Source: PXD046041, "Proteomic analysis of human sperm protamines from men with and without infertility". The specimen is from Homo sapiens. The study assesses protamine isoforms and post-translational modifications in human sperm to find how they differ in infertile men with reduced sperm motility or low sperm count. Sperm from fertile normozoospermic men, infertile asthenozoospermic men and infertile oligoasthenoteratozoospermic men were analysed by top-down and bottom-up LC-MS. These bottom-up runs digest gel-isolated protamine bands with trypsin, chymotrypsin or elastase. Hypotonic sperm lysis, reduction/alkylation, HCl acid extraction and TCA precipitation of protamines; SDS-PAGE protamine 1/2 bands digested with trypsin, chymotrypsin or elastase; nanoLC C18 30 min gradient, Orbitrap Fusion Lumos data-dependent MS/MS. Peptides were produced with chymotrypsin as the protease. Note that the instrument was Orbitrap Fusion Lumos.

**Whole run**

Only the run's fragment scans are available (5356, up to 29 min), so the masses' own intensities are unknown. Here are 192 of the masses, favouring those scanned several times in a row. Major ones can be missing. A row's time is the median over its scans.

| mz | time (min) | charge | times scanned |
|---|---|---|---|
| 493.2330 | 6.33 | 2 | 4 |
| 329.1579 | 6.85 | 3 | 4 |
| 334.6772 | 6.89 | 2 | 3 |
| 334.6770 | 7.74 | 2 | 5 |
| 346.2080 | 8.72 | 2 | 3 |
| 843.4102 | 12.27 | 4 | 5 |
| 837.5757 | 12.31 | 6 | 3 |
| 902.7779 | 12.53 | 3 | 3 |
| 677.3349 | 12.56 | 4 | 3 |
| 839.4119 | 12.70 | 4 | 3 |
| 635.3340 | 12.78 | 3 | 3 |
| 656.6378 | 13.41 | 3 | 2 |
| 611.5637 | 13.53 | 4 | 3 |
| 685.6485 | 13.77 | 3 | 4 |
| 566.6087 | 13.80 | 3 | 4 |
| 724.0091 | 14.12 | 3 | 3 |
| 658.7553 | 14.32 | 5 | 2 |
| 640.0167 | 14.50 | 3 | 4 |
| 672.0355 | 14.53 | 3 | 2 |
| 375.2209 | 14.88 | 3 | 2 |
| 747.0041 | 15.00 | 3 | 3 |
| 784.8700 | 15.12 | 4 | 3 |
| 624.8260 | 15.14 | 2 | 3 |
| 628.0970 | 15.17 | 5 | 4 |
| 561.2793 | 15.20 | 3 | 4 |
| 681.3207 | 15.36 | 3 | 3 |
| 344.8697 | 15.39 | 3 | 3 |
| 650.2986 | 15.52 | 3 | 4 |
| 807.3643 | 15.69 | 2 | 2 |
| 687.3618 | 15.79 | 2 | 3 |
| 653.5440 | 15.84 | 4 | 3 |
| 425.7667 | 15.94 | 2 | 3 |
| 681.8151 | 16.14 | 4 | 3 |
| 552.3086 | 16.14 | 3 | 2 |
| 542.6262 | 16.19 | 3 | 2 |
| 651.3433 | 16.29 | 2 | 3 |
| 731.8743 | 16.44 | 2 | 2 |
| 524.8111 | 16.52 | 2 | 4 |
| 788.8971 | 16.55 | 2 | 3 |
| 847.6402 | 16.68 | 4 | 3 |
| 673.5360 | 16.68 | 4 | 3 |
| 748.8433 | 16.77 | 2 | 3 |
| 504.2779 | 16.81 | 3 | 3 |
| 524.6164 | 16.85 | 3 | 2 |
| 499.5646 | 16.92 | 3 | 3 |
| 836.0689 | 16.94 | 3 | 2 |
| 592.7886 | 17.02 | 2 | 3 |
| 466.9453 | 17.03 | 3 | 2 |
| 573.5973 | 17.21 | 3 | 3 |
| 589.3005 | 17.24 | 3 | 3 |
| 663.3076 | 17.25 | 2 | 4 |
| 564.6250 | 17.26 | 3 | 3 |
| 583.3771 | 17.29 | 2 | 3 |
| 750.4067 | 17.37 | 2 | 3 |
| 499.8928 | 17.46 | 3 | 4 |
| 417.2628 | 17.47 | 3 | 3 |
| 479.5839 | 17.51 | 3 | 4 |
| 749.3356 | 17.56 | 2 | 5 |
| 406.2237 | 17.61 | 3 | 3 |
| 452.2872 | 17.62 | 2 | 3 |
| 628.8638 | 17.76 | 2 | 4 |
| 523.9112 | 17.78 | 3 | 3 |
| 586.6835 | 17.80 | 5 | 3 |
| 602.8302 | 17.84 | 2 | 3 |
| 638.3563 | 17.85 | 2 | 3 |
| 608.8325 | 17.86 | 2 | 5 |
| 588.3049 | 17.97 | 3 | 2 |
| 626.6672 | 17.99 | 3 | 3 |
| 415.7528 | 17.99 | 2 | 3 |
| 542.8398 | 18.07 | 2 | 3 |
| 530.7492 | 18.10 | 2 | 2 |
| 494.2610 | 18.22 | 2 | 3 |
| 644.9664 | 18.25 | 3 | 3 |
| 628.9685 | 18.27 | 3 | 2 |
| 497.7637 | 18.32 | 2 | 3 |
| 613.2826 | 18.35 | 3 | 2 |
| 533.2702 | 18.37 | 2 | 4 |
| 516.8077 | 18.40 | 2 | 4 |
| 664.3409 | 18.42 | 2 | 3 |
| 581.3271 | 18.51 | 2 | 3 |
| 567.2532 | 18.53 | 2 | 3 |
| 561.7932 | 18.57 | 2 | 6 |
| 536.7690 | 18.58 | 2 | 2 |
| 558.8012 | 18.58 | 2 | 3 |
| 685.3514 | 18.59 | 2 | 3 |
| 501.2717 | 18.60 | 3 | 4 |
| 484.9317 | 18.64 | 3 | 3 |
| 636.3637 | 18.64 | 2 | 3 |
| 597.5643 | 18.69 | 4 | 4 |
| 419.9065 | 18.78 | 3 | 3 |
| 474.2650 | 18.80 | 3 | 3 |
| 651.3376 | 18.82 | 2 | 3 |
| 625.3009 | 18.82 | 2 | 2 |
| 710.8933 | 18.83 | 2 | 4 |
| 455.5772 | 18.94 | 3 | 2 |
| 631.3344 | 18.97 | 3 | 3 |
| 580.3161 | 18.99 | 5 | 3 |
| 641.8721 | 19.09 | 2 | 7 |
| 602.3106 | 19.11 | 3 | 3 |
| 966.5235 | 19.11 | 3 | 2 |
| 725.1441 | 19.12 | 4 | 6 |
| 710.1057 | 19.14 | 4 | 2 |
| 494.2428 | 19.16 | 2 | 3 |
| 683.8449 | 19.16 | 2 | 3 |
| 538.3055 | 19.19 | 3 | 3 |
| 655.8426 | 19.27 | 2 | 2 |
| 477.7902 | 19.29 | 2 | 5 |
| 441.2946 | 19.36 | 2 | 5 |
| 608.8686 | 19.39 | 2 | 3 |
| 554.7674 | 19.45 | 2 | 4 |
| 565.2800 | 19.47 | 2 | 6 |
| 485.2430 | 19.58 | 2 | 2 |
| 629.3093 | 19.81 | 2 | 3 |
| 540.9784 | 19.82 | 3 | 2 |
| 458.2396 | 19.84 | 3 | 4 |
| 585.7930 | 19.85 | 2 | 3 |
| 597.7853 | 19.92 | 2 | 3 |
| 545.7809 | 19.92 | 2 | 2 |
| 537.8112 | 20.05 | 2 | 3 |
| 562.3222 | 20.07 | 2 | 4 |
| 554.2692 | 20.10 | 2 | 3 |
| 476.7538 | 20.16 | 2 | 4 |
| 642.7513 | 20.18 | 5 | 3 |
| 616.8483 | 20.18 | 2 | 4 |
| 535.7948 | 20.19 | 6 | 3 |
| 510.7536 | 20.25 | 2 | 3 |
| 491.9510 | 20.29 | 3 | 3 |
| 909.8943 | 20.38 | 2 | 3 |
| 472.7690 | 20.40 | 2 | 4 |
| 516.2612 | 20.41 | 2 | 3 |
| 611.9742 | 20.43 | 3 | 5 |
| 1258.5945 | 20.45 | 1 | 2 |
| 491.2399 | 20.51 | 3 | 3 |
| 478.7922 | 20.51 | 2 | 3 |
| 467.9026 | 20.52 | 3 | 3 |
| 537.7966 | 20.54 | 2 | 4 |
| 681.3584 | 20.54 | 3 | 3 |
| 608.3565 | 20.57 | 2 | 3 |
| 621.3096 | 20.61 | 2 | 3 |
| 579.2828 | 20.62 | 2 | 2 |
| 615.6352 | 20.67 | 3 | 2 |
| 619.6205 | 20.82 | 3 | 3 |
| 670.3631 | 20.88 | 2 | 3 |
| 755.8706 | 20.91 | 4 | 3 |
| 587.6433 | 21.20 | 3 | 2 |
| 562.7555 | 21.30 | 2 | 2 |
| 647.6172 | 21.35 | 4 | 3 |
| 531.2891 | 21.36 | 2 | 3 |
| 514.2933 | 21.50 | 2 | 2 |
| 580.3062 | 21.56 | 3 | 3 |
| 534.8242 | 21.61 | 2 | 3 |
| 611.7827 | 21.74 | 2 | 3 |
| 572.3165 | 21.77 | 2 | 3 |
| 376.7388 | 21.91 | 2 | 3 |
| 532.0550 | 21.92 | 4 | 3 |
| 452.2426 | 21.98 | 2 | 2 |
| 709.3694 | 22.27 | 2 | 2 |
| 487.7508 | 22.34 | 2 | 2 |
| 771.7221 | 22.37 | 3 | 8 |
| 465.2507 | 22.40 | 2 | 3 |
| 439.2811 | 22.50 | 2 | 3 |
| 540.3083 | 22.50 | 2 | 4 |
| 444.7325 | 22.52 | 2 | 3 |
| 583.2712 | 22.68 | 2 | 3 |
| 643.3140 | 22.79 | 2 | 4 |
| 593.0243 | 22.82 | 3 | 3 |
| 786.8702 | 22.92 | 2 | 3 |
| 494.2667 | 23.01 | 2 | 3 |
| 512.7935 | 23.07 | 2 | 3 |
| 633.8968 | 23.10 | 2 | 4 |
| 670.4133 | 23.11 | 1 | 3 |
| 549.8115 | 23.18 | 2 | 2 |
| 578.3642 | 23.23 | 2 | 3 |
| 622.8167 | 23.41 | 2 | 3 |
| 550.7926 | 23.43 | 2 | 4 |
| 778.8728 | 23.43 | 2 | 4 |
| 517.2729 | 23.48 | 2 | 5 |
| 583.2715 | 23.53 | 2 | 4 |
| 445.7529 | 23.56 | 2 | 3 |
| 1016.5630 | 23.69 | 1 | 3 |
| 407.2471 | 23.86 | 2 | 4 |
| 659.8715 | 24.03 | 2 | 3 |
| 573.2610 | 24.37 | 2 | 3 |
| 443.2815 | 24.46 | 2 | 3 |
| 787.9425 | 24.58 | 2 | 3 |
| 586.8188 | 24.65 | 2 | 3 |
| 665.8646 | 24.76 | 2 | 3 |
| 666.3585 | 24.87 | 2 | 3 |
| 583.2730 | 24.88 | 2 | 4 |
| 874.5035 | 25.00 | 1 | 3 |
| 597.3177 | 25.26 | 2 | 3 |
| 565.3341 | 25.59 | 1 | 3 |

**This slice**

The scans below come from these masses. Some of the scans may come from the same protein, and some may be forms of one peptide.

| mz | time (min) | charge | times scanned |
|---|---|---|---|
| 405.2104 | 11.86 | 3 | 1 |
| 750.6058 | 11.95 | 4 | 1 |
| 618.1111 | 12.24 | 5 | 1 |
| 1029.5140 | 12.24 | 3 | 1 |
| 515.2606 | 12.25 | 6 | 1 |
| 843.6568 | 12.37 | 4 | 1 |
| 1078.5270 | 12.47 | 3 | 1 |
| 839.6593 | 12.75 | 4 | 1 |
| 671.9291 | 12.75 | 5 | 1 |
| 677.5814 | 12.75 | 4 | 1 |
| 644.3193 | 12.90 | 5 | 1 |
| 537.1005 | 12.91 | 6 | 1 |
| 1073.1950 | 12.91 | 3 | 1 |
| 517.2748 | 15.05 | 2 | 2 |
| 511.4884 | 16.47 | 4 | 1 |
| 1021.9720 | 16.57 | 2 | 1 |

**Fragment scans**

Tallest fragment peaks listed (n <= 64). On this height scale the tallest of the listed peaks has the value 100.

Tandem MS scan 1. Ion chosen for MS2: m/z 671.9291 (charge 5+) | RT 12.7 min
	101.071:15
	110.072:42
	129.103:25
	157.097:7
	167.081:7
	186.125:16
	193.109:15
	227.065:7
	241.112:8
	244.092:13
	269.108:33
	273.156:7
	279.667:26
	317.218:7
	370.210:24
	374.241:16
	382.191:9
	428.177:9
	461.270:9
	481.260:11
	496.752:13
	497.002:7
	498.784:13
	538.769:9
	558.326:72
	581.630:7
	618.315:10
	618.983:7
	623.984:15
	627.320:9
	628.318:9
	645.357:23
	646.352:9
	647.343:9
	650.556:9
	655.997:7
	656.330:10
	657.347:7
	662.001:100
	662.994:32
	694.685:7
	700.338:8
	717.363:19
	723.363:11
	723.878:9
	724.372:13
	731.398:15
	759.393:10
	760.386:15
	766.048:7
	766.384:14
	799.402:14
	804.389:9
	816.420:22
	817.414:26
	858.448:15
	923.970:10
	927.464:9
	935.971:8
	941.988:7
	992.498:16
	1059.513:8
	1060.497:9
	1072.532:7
Labelled peaks: b18^3 at 662.001, y6 at 558.326, imm(H) at 110.072, b2 at 269.108, y9 at 817.414, y6^2 at 279.667, int PSGK at 370.210, y7 at 645.357, int KG at 186.125, b18^2 at 992.498, y4 at 374.241, imm(Q) at 101.071, b17^3 at 623.984, b6 at 731.398, y8 at 760.386, b21^3 13C at 766.384, y9-H2O at 799.402, b8^2 at 498.784, int QD at 244.092, b20^3 at 723.363, b4 at 481.260, y11 at 1060.497, y10-H2O at 927.464, b3 at 382.191, b22^3 at 804.389, b13^2 at 723.878, int PSQD at 428.177, b12-H2O^2 at 646.352, y5 at 461.270, a2 at 241.112, b21^3 at 766.048, int SGK at 273.156, y3 at 317.218
Putative peptide: HMIVIHHKGGQAHHGTQNPSQDQGN(deam)SPSGKGL
Est. probability: 35%
Also possible: HMIVIHHKGGQAHHGTQNPSQDQGNSPSGKGL with an M+1 precursor, 20%; HMIVIHHKGGQAHHGTQNPSQ(deam)DQGNSPSGKGL, 10%; HMIVIHHKGGQAHHGTQNPSQDQ(deam)GNSPSGKGL, 10%
The 1 Da shift has two readings: isotope or deamidation.
Protein: Semenogelin-2 (SEMG2, Q02383), if the peptide is right

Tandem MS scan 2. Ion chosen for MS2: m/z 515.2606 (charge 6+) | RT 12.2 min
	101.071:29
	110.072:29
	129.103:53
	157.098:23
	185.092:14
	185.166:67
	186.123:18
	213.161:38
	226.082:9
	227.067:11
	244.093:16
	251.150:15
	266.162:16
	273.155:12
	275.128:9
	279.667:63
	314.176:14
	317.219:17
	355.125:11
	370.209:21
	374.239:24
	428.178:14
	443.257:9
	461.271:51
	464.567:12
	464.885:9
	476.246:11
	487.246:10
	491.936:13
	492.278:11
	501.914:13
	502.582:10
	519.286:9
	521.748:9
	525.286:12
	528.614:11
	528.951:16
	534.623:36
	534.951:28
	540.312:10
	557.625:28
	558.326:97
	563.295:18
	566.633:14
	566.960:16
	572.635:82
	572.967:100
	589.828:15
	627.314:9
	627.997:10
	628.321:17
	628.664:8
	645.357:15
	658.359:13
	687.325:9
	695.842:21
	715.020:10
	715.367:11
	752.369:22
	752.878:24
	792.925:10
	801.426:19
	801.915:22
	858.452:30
Labelled peaks: b16^3 13C at 572.967, y6 at 558.326, b16^3 at 572.635, a2 at 185.166, y6^2 at 279.667, y5 at 461.271, b2 at 213.161, b15^3 at 534.623, b16^2 at 858.452, imm(H) at 110.072, imm(Q) at 101.071, y4 at 374.239, int PS-CO at 157.098, int PSGK at 370.209, b15^2 at 801.426, int KG at 186.123, y7-NH3 at 628.321, y3 at 317.219, int QD at 244.093, int HK at 266.162, b11^2 at 589.828, int IH at 251.150, y7 at 645.357, int PS at 185.092, y7-H2O^2 at 314.176, int PSQD at 428.178, b12^2 at 658.359, b14^3 at 491.936, int SGK at 273.155, b15-NH3^2 at 792.925, y6-H2O at 540.312, b20^3 at 715.020, y5-H2O at 443.257, y11-NH3^2 at 521.748, int HH at 275.128
Putative peptide: IVIHHKGGQAHHGTQNPSQDQGNSPSGKGL
Est. probability: 90%
Protein: Semenogelin-2 (SEMG2, Q02383)

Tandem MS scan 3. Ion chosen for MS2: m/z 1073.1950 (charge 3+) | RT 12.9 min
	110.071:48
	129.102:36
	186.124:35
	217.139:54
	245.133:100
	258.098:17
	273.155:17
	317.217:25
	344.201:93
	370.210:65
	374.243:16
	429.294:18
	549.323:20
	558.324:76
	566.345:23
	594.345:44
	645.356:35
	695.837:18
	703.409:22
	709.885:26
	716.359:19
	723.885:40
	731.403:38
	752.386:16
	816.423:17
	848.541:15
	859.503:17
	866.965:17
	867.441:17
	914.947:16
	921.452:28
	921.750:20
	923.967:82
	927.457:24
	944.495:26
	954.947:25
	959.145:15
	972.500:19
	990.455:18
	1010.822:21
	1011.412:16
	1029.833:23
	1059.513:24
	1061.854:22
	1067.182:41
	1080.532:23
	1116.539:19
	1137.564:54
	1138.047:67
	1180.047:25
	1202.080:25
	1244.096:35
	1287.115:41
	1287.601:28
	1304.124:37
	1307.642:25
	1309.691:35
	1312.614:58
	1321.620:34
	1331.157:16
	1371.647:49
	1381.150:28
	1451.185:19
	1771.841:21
Compared with scan 2, the neutral mass is about 131.04 Da heavier. Shared peaks include scan 2's y3, y4, y6 and y7. Moved by the same mass, divided by the ion's charge: scan 2's b2 to 344.201 (b3 here), b12^2 to 723.885 (b13^2 here), b16^2 to 923.967 (b17^2 here).
Labelled peaks: b2 at 245.133, b3 at 344.201, b17^2 at 923.967, y6 at 558.324, int PSGK at 370.210, y26^2 at 1312.614, a2 at 217.139, b21^2 at 1137.564, y14 at 1371.647, imm(H) at 110.071, b5 at 594.345, precursor-H2O^3 at 1067.182, b24^2 at 1287.115, b13^2 at 723.885, b6 at 731.403, y26-NH3^2 at 1304.124, b12 at 1309.691, y25^2 at 1244.096, int KG at 186.124, y7 at 645.356, b25-H2O^2 at 1321.620, y27^2 at 1381.150, y10 at 944.495, y3 at 317.217, y19^2 at 954.947, y24^2 at 1180.047, y11 at 1059.513, y10-NH3 at 927.457, a6 at 703.409, y18 at 1771.841, b28^2 at 1451.185, b18^2 at 972.500, y9 at 816.423, int SGK at 273.155, b7 at 859.503, b14^2 at 752.386, b17-H2O^2 at 914.947, y4 at 374.243
Putative peptide: MIVIHHKGGQAHHGTQNPSQDQGNSPSGKGL
Est. probability: 99%
Protein: Semenogelin-2 (SEMG2, Q02383)

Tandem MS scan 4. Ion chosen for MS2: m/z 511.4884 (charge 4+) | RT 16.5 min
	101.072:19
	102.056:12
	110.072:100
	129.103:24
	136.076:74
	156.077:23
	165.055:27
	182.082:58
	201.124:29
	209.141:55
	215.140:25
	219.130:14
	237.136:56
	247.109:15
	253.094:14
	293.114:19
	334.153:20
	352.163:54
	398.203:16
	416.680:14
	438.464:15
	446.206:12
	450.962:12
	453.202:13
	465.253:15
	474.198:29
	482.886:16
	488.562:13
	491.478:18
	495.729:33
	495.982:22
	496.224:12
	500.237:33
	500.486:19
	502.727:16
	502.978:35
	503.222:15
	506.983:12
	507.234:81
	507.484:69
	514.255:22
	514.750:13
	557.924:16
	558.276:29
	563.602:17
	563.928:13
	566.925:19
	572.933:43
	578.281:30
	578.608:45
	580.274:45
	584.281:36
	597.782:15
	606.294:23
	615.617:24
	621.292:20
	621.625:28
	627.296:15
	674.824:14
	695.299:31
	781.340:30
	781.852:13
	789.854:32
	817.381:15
Labelled peaks: imm(H) at 110.072, precursor-NH3^4 at 507.234, imm(Y) at 136.076, precursor-NH3^4 13C at 507.484, y1 at 182.082, b2 at 237.136, a2 at 209.141, b3 at 352.163, b14^3 at 578.608, b5 at 580.274, y12^2 at 789.854, b6 at 695.299, y12-NH3^2 at 781.340, b8^2 at 474.198, b15^3 13C at 621.625, y9^2 at 606.294, b15^3 at 621.292, b3-H2O at 334.153, y2-NH3 at 293.114, imm(Q) at 101.072, y9-NH3^2 at 597.782, int DH at 253.094, b7^2 at 416.680, y10^2 at 674.824, y11^3 at 488.562, precursor-H2O^4 at 506.983
Putative peptide: HVDIN(deam)DHDWTRKSQQY
Est. probability: 98%
Protein: Semenogelin-2 (SEMG2, Q02383)

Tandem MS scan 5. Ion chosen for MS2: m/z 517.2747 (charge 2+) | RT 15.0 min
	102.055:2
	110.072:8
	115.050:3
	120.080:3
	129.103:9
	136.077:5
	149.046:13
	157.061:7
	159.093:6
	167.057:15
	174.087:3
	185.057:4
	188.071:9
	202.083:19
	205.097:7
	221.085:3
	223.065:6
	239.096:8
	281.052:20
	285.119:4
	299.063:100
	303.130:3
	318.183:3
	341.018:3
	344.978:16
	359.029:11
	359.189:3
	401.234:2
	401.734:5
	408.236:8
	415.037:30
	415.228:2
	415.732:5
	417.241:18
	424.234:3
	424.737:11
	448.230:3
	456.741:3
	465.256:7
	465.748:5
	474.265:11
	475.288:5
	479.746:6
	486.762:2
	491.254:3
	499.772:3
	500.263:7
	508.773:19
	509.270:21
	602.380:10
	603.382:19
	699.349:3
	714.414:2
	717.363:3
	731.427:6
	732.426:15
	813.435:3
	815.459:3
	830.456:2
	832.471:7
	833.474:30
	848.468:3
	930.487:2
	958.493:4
Labelled peaks: b2 at 202.083, y4 at 602.380, y6 at 832.471, y1 at 205.097, y5 at 731.427, imm(W) at 159.093, b2-NH3 at 185.057, b3-H2O at 285.119, a2 at 174.087, b3 at 303.130, b6-NH3 at 699.349, y2 at 318.183, b7^2 at 415.228, imm(E) at 102.055
Putative peptide: SNTEKRLW
Est. probability: 90%
Protein: Semenogelin-2 (SEMG2, Q02383)

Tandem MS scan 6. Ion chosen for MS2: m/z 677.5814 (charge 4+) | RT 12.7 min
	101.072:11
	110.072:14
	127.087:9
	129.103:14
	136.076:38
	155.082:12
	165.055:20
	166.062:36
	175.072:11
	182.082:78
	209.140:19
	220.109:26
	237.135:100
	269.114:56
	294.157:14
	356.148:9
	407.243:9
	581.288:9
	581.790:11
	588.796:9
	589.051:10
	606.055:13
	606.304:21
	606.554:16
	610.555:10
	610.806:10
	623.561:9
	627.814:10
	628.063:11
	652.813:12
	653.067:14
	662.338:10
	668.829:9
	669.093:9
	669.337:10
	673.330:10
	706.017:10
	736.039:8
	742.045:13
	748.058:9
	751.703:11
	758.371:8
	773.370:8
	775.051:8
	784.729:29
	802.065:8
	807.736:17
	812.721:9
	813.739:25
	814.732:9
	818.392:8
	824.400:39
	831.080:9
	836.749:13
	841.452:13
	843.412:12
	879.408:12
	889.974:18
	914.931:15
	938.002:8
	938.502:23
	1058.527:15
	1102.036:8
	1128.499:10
Labelled peaks: b2 at 237.135, y1 at 182.082, y2 at 269.114, y25^3 at 824.400, imm(Y) at 136.076, b24^3 at 784.729, b25^3 at 813.739, b19-H2O^2 at 938.502, a2 at 209.140, y19^2 at 914.931, imm(H) at 110.072, y26^4 13C at 653.067, b3 at 294.157, b23^3 at 742.045, y26^4 at 652.813, y18^2 at 879.408, int SS at 175.072, imm(Q) at 101.072, b14^2 at 662.338, y11 at 1128.499, precursor-NH3^4 at 673.330, b4 at 407.243, y3 at 356.148
Putative peptide: VHGLSKEQASASGAQKGRTQ(deam)GGSQSSY
Est. probability: 40%
Also possible: VHGLSKEQASASGAQKGRTQGGSQ(deam)SSY, 40%
The peaks do not settle the modification site.
Protein: Semenogelin-2 (SEMG2, Q02383), if the peptide is right

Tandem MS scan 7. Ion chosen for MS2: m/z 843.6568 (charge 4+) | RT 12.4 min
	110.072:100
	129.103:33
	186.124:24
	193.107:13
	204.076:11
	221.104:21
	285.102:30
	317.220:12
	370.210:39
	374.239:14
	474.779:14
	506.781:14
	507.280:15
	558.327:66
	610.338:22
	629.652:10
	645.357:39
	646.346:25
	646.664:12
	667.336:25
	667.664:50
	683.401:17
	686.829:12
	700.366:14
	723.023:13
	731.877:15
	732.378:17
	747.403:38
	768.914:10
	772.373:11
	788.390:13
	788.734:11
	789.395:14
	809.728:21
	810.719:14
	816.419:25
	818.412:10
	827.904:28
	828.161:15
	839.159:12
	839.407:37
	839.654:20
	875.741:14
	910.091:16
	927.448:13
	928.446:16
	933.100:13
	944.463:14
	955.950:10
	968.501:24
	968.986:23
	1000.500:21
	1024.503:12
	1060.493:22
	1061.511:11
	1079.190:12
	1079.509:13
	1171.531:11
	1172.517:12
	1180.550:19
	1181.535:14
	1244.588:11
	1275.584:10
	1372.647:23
Relative to scan 3, this peptide measures about 154.03 Da heavier. Shared peaks include scan 3's y3, y4, y6, y7 and y9.
Labelled peaks: imm(H) at 110.072, y6 at 558.327, int PSGK at 370.210, y7 at 645.357, b6 at 747.403, precursor-NH3^4 at 839.407, b2 at 285.102, y9 at 816.419, b18^3 at 667.336, int KG at 186.124, y14 at 1372.647, y11 at 1060.493, b5 at 610.338, b18^2 at 1000.500, b2-CH4SO at 221.104, b22^3 at 809.728, precursor-NH3^4 13C at 839.654, y24^2 at 1180.550, b13^2 13C at 732.378, b6-CH4SO at 683.401, y10-NH3 at 928.446, b8^2 13C at 507.280, b13^2 at 731.877, y4 at 374.239, b8^2 at 506.781, y26^3 at 875.741, y10-H2O at 927.448, precursor-H2O^4 at 839.159, y14^2 at 686.829, y3 at 317.220, y12-NH3 at 1171.531, y25^2 at 1244.588, y13 at 1275.584
Putative peptide: HM(ox)IVIHHKGGQAHHGTQNPSQDQ(deam)GNSPSGKGL
Est. probability: 60%
Also possible: HM(ox)IVIHHKGGQAHHGTQNPSQDQGN(deam)SPSGKGL, 20%; H(ox)MIVIHHKGGQAHHGTQNPSQDQ(deam)GNSPSGKGL, 5%
The peaks do not settle the modification site.
Protein: Semenogelin-2 (SEMG2, Q02383)

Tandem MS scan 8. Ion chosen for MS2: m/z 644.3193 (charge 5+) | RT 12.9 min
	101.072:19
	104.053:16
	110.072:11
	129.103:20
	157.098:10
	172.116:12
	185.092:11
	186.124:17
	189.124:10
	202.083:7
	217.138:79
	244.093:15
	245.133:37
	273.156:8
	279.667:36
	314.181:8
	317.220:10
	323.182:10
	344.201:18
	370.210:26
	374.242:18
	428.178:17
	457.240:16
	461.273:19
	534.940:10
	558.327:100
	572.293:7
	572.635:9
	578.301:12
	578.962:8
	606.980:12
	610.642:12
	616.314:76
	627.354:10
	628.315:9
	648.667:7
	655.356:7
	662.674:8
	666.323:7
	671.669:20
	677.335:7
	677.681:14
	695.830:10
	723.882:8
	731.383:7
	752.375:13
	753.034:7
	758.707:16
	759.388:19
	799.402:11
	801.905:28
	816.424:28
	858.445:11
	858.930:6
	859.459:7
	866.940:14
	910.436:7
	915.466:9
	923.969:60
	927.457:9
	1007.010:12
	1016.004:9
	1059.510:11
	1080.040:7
Same neutral mass as scan 3, in a different charge state and at about the same time. Shared peaks include scan 3's b3, b13^2, b17^2, y3, y4, y6, y9 and y11.
Labelled peaks: y6 at 558.327, a2 at 217.138, b17^3 at 616.314, b17^2 at 923.969, b2 at 245.133, y6^2 at 279.667, y9 at 816.424, int PSGK at 370.210, imm(Q) at 101.072, y5 at 461.273, y4 at 374.242, b3 at 344.201, int KG at 186.124, int PSQD at 428.178, b21^3 at 758.707, imm(M) at 104.053, int QD at 244.093, b16^2 at 866.940, b19^3 at 677.681, b16^3 at 578.301, b19-H2O^2 at 1007.010, int PS at 185.092, y9-NH3 at 799.402, y11 at 1059.510, imm(H) at 110.072, y3 at 317.220, y2 at 189.124, int PS-CO at 157.098, y7-H2O at 627.354, y7^2 at 323.182, b19^2 at 1016.004, y10-NH3 at 927.457, b13^2 at 723.882, y7-H2O^2 at 314.181, int SGK at 273.156, b20^2 at 1080.040, b12^2 at 655.356, int NS at 202.083, b18^3 at 648.667
Putative peptide: MIVIHHKGGQAHHGTQNPSQDQGNSPSGKGL
Est. probability: 99%
Protein: Semenogelin-2 (SEMG2, Q02383)

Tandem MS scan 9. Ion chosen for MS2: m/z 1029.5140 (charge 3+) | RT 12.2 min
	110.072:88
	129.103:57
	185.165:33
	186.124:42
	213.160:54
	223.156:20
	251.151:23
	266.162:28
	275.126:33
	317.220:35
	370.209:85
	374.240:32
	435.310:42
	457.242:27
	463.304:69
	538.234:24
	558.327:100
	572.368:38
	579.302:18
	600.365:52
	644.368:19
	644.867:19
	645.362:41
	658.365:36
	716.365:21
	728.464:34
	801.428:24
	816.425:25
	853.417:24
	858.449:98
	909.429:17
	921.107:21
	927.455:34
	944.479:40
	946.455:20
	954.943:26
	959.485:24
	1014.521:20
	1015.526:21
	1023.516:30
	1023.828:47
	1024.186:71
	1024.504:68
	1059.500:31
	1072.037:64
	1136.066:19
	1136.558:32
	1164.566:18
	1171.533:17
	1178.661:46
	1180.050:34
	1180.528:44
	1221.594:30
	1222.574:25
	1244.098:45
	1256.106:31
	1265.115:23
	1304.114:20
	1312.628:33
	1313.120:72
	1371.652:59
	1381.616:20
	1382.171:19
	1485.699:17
The same neutral mass as scan 2, at another charge and at about the same time. The peaks in common include that scan's b2, b12^2, b15^2, b16^2, y3, y4, y6 and y7.
Labelled peaks: y6 at 558.327, b16^2 at 858.449, imm(H) at 110.072, int PSGK at 370.209, y26^2 13C at 1313.120, b4 at 463.304, b20^2 at 1072.037, y14 at 1371.652, b2 at 213.160, b5 at 600.365, b11 at 1178.661, y25^2 at 1244.098, a4 at 435.310, int KG at 186.124, y7 at 645.362, y10 at 944.479, a5 at 572.368, b12^2 at 658.365, y3 at 317.220, y24^2 at 1180.050, b6 at 728.464, y10-NH3 at 927.455, a2 at 185.165, int HH at 275.126, y26^2 at 1312.628, b21^2 13C at 1136.558, y4 at 374.240, b24-H2O^2 at 1256.106, y11 at 1059.500, b23^2 at 1221.594, precursor-H2O^3 at 1023.516, int HK at 266.162, y19^2 at 954.943, y9 at 816.425, b15^2 at 801.428, b24^2 at 1265.115, int IH at 251.151, y27^3 at 921.107, int IH-CO at 223.156, b19^2 at 1014.521, y26-NH3^2 at 1304.114, b21^2 at 1136.066, b22^2 at 1164.566, y24-NH3^2 at 1171.533, y15 at 1485.699
Putative peptide: IVIHHKGGQAHHGTQNPSQDQGNSPSGKGL
Est. probability: 99%
Protein: Semenogelin-2 (SEMG2, Q02383)

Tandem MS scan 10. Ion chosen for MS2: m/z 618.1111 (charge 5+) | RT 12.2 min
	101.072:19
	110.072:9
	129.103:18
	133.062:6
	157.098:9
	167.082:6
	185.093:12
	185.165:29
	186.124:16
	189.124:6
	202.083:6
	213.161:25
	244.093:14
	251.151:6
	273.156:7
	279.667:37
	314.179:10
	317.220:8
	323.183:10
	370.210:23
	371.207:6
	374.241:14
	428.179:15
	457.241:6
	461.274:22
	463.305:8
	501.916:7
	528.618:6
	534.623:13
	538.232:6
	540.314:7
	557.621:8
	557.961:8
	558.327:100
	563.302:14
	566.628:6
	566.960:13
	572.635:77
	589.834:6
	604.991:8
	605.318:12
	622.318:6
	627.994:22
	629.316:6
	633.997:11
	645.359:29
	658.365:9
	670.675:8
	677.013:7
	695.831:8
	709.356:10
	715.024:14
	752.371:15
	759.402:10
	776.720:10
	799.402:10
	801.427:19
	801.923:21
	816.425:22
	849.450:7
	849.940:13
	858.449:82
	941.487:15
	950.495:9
The same neutral mass as scan 2, in a different charge state and at about the same time. The peaks in common include scan 2's b16^3, b20^3, y3, y4, y5, y6, y6^2 and y7.
Labelled peaks: y6 at 558.327, b16^2 at 858.449, b16^3 at 572.635, y6^2 at 279.667, a2 at 185.165, y7 at 645.359, b2 at 213.161, int PSGK at 370.210, y5 at 461.274, y9 at 816.425, b15^2 13C at 801.923, b15^2 at 801.427, imm(Q) at 101.072, int KG at 186.124, b18-H2O^2 at 941.487, int PSQD at 428.179, b20^3 at 715.024, int QD at 244.093, y4 at 374.241, b15^3 at 534.623, b16-NH3^2 at 849.940, int PS at 185.093, b18^3 at 633.997, y8 at 759.402, y7^2 at 323.183, y9-NH3 at 799.402, b22^3 at 776.720, y7-H2O^2 at 314.179, imm(H) at 110.072, b18^2 at 950.495, b12^2 at 658.365, int PS-CO at 157.098, y3 at 317.220, b4 at 463.305, b17^3 at 604.991, b16-H2O^2 at 849.450, y6-H2O at 540.314, int SGK at 273.156, int PS-H2O at 167.082, b11^2 at 589.834, int IH at 251.151, int KGGQ at 371.207, int NS at 202.083, y2 at 189.124
Putative peptide: IVIHHKGGQAHHGTQNPSQDQGNSPSGKGL
Est. probability: 99%
Protein: Semenogelin-2 (SEMG2, Q02383)

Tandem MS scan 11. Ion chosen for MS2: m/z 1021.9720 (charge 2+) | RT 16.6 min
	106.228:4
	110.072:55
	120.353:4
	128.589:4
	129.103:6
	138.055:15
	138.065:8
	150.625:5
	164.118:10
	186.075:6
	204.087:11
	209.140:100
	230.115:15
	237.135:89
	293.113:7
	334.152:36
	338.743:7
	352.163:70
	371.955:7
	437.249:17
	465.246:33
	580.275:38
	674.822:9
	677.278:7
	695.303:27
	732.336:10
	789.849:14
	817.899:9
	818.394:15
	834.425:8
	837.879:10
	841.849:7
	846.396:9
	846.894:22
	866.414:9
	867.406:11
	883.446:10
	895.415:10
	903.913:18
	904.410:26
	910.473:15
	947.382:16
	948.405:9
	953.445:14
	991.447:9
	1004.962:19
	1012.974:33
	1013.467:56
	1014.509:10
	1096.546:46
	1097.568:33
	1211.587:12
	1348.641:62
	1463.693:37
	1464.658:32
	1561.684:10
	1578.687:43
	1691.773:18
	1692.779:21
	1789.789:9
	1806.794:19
Same neutral mass as scan 4, at another charge and at about the same time. Recurring here: that scan's b2, b3, b5, b6, y10^2 and y12^2.
Labelled peaks: a2 at 209.140, b2 at 237.135, b3 at 352.163, y10 at 1348.641, precursor-NH3^2 at 1013.467, imm(H) at 110.072, y8 at 1096.546, y12 at 1578.687, b5 at 580.275, y11 at 1463.693, b3-H2O at 334.152, b4 at 465.246, precursor-H2O^2 at 1012.974, b6 at 695.303, y14^2 13C at 904.410, y13 13C at 1692.779, y14 at 1806.794, y13 at 1691.773, y14^2 at 903.913, a4 at 437.249, b8 at 947.382, y7 at 910.473, y12^2 at 789.849, y15^2 at 953.445, y9 at 1211.587, b14^2 at 867.406, y11^2 at 732.336, y12-NH3 at 1561.684, y13-NH3^2 at 837.879, y14-NH3 at 1789.789, y10^2 at 674.822, y13^2 at 846.396, y2-NH3 at 293.113, b6-H2O at 677.278
Putative peptide: HVDIN(deam)DHDWTRKSQQY
Est. probability: 98%
Protein: Semenogelin-2 (SEMG2, Q02383)

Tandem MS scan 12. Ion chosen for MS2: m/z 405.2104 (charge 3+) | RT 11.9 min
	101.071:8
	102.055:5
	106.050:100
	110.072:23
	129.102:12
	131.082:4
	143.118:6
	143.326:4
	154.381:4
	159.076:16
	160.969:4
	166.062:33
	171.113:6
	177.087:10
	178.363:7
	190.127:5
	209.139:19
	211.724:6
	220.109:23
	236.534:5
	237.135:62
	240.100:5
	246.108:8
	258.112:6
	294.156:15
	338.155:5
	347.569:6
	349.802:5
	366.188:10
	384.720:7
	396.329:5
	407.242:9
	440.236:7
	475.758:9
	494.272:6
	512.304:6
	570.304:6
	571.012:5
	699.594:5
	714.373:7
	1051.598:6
Labelled peaks: y1 at 106.050, b2 at 237.135, imm(H) at 110.072, a2 at 209.139, y2-H2O at 159.076, b3 at 294.156, y2 at 177.087, b9^2 at 475.758, b4 at 407.242, y3-H2O at 246.108, imm(Q) at 101.071, b8^2 at 440.236, b5 at 494.272, int GL-CO at 143.118, int GL at 171.113, imm(E) at 102.055
Putative peptide: VHGLSKEQASAS
Est. probability: 99%
Protein: Semenogelin-2 (SEMG2, Q02383)

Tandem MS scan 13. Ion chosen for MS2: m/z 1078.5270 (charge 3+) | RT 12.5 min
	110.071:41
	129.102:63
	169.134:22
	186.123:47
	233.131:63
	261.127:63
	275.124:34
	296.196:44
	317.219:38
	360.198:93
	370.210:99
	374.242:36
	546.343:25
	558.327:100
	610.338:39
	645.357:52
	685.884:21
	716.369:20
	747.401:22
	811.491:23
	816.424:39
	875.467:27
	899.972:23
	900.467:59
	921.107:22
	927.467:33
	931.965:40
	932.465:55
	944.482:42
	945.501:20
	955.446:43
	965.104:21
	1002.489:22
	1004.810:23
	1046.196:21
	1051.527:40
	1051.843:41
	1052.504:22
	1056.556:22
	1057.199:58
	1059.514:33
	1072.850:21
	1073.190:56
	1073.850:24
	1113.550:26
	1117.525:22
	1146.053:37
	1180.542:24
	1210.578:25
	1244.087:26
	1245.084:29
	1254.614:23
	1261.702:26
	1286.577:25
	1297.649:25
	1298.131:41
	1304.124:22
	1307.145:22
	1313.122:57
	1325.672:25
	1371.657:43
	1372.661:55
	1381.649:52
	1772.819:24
Compared with scan 3, this peptide measures about 16.00 Da heavier. The peaks in common include scan 3's y4, y6, y7, y9, y10, y11, y14 and y25^2. Moved by the same mass: scan 3's b2 to 261.127, b3 to 360.198, b5 to 610.338, b6 to 747.401, b12 to 1325.672.
Labelled peaks: y6 at 558.327, int PSGK at 370.210, b3 at 360.198, a2 at 233.131, b2 at 261.127, precursor-CH4SO^3 at 1057.199, precursor-NH3^3 13C at 1073.190, b17^2 13C at 932.465, y27-NH3^2 at 1372.661, y7 at 645.357, int KG at 186.123, b3-CH4SO at 296.196, y14 at 1371.657, y10 at 944.482, imm(H) at 110.071, b17^2 at 931.965, y9 at 816.424, b5 at 610.338, y3 at 317.219, y4 at 374.242, int HH at 275.124, y11 at 1059.514, y10-NH3 at 927.467, y25^2 at 1244.087, b12-CH4SO at 1261.702, b12 at 1325.672, b5-CH4SO at 546.343, b7-CH4SO at 811.491, b6 at 747.401, y26-NH3^2 at 1304.124, precursor-NH3^3 at 1072.850
Putative peptide: M(ox)IVIHHKGGQAHHGTQNPSQDQGNSPSGKGL
Est. probability: 90%
Protein: Semenogelin-2 (SEMG2, Q02383)

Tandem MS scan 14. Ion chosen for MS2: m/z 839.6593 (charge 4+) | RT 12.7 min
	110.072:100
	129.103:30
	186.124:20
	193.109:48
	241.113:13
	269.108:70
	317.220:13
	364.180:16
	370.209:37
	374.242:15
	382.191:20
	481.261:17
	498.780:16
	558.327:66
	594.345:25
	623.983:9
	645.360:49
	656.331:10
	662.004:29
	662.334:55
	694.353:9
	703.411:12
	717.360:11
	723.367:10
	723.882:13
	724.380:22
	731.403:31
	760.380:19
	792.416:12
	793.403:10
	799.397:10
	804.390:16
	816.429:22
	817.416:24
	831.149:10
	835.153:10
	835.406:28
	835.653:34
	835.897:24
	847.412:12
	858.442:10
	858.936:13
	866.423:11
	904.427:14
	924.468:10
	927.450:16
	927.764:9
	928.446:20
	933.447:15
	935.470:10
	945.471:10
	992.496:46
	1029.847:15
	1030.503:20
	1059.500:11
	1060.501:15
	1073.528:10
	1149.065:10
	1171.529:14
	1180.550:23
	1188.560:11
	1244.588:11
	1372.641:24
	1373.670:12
Relative to scan 3, the neutral mass is about 138.04 Da heavier. The peaks in common include that scan's y3, y4, y6 and y7.
Labelled peaks: imm(H) at 110.072, b2 at 269.108, y6 at 558.327, b18^3 13C at 662.334, y7 at 645.360, b18^2 at 992.496, int PSGK at 370.209, precursor-NH3^4 13C at 835.653, b6 at 731.403, b18^3 at 662.004, precursor-NH3^4 at 835.406, b5 at 594.345, y9 at 817.416, precursor-NH3^4 13C2 at 835.897, y14 at 1372.641, y24^2 at 1180.550, b13^2 13C at 724.380, b3 at 382.191, y10-NH3 at 928.446, int KG at 186.124, y8 at 760.380, b4 at 481.261, b3-H2O at 364.180, b8^2 at 498.780, y10-H2O at 927.450, b22^3 at 804.390, y30^3 at 1029.847, y4 at 374.242, y11 at 1060.501, b26^3 at 933.447, y12-NH3 at 1171.529, b25^3 at 904.427, y3 at 317.220, a2 at 241.113, b13^2 at 723.882, b14^2 at 792.416, a6 at 703.411, y12 at 1188.560, y21^2 at 1059.500, y25^2 at 1244.588, y9-H2O at 799.397, precursor-H2O^4 at 835.153, b17^2 at 935.470, y31^3 at 1073.528, b20^3 at 723.367, y10 at 945.471, b19^3 at 694.353, b17^3 at 623.983
Putative peptide: HMIVIHHKGGQAHHGTQNPSQDQGN(deam)SPSGKGL
Est. probability: 85%
Also possible: HMIVIHHKGGQAHHGTQNPSQDQ(deam)GNSPSGKGL, 10%
The peaks do not settle the modification site.
Protein: Semenogelin-2 (SEMG2, Q02383)

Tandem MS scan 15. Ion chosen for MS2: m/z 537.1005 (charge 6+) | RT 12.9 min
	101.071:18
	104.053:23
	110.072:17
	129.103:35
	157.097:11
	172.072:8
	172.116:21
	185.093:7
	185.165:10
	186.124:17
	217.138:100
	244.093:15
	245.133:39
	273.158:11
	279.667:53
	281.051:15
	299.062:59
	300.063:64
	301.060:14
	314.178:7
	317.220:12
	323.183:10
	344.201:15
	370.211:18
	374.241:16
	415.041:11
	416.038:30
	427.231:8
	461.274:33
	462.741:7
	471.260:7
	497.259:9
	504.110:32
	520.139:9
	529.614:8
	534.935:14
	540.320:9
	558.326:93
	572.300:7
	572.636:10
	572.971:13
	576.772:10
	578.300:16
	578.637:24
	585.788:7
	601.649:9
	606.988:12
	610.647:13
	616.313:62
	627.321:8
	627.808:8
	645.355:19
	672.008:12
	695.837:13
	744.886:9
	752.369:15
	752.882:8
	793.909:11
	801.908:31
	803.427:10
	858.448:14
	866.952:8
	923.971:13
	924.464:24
Same neutral mass as scan 8, in a different charge state and at about the same time. Shared peaks include that scan's b17^2, b17^3, y3, y4, y5, y6, y6^2 and y7^2.
Labelled peaks: a2 at 217.138, y6 at 558.326, b17^3 at 616.313, y6^2 at 279.667, b2 at 245.133, y5 at 461.274, b16^3 13C at 578.637, b17^2 13C at 924.464, imm(M) at 104.053, y7 at 645.355, imm(Q) at 101.071, int PSGK at 370.211, int KG at 186.124, imm(H) at 110.072, b16^3 at 578.300, y4 at 374.241, b3 at 344.201, int QD at 244.093, b17^2 at 923.971, y3 at 317.220, int PS-CO at 157.097, int SGK at 273.158, b15-H2O^2 at 793.909, y7^2 at 323.183, y6-H2O at 540.320, int PSGKG at 427.231, b16^2 at 866.952, int GN at 172.072, y7-H2O^2 at 314.178, int PS at 185.093
Putative peptide: MIVIHHKGGQAHHGTQNPSQDQGNSPSGKGL
Est. probability: 90%
Protein: Semenogelin-2 (SEMG2, Q02383)

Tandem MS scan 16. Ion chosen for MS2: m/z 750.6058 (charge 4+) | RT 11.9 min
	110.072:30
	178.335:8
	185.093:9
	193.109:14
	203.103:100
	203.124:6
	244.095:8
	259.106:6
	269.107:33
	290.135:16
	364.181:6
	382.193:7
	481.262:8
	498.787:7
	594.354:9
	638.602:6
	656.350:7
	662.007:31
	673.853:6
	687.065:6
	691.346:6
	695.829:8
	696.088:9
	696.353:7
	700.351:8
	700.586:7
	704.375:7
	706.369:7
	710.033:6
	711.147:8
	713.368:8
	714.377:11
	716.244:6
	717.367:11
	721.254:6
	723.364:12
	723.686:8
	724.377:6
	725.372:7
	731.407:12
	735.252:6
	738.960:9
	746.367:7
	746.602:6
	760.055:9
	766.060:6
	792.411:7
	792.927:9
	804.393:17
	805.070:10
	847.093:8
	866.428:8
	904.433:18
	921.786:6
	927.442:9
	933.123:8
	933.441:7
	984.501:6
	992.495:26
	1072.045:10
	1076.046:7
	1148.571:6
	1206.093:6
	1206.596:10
Compared with scan 14, this peptide measures about 356.21 Da lighter. Recurring here: scan 14's b5, b6, b8^2, b14^2, b18^2, b18^3, b20^3 and b22^3.
Labelled peaks: y2 at 203.103, b2 at 269.107, b18^3 at 662.007, imm(H) at 110.072, b18^2 at 992.495, b22^3 at 804.393, y3 at 290.135, b6 at 731.407, b20^3 at 723.364, b22^2 13C at 1206.596, y2-H2O at 185.093, b5 at 594.354, b4 at 481.262, b23^3 at 847.093, b26^3 at 933.123, int QD at 244.095, b3 at 382.193, b14^2 at 792.411, precursor-NH3^4 at 746.367, b20-NH3^2 at 1076.046, b8^2 at 498.787, b21^3 at 766.060, b21^2 at 1148.571, b22^2 at 1206.093, int GNS at 259.106, b3-H2O at 364.181
Putative peptide: HMIVIHHKGGQAHHGTQNPSQDQGNSPS
Est. probability: 90%
Protein: Semenogelin-2 (SEMG2, Q02383)

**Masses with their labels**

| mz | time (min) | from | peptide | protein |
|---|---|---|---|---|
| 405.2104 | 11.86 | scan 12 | VHGLSKEQASAS | SEMG2 |
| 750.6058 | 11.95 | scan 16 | HMIVIHHKGGQAHHGTQNPSQDQGNSPS | SEMG2 |
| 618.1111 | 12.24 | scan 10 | IVIHHKGGQAHHGTQNPSQDQGNSPSGKGL | SEMG2 |
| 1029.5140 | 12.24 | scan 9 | IVIHHKGGQAHHGTQNPSQDQGNSPSGKGL | SEMG2 |
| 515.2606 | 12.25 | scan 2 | IVIHHKGGQAHHGTQNPSQDQGNSPSGKGL | SEMG2 |
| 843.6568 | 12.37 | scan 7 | HM(ox)IVIHHKGGQAHHGTQNPSQDQ(deam)GNSPSGKGL (site uncertain) | SEMG2 |
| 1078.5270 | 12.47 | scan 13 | M(ox)IVIHHKGGQAHHGTQNPSQDQGNSPSGKGL | SEMG2 |
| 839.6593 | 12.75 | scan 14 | HMIVIHHKGGQAHHGTQNPSQDQGN(deam)SPSGKGL (site uncertain) | SEMG2 |
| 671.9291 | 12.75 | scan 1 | HMIVIHHKGGQAHHGTQNPSQDQGN(deam)SPSGKGL (only a guess) | SEMG2, if the peptide is right |
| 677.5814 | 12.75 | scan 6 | VHGLSKEQASASGAQKGRTQ(deam)GGSQSSY (only a guess) | SEMG2, if the peptide is right |
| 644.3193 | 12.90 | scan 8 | MIVIHHKGGQAHHGTQNPSQDQGNSPSGKGL | SEMG2 |
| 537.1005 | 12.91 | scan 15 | MIVIHHKGGQAHHGTQNPSQDQGNSPSGKGL | SEMG2 |
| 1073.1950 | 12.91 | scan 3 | MIVIHHKGGQAHHGTQNPSQDQGNSPSGKGL | SEMG2 |
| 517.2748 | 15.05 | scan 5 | SNTEKRLW | SEMG2 |
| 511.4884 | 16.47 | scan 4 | HVDIN(deam)DHDWTRKSQQY | SEMG2 |
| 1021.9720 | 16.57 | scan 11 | HVDIN(deam)DHDWTRKSQQY | SEMG2 |

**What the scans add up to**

- Scans 2, 3, 4, 5, 7, 8, 9, 10, 11, 12, 13, 14, 15 and 16: 7 peptides of Semenogelin-2 (SEMG2, Q02383). These scans cover residues 70-85, 124-155 and 160-179 of its 582 residues. Scans 1 and 6 may belong here too.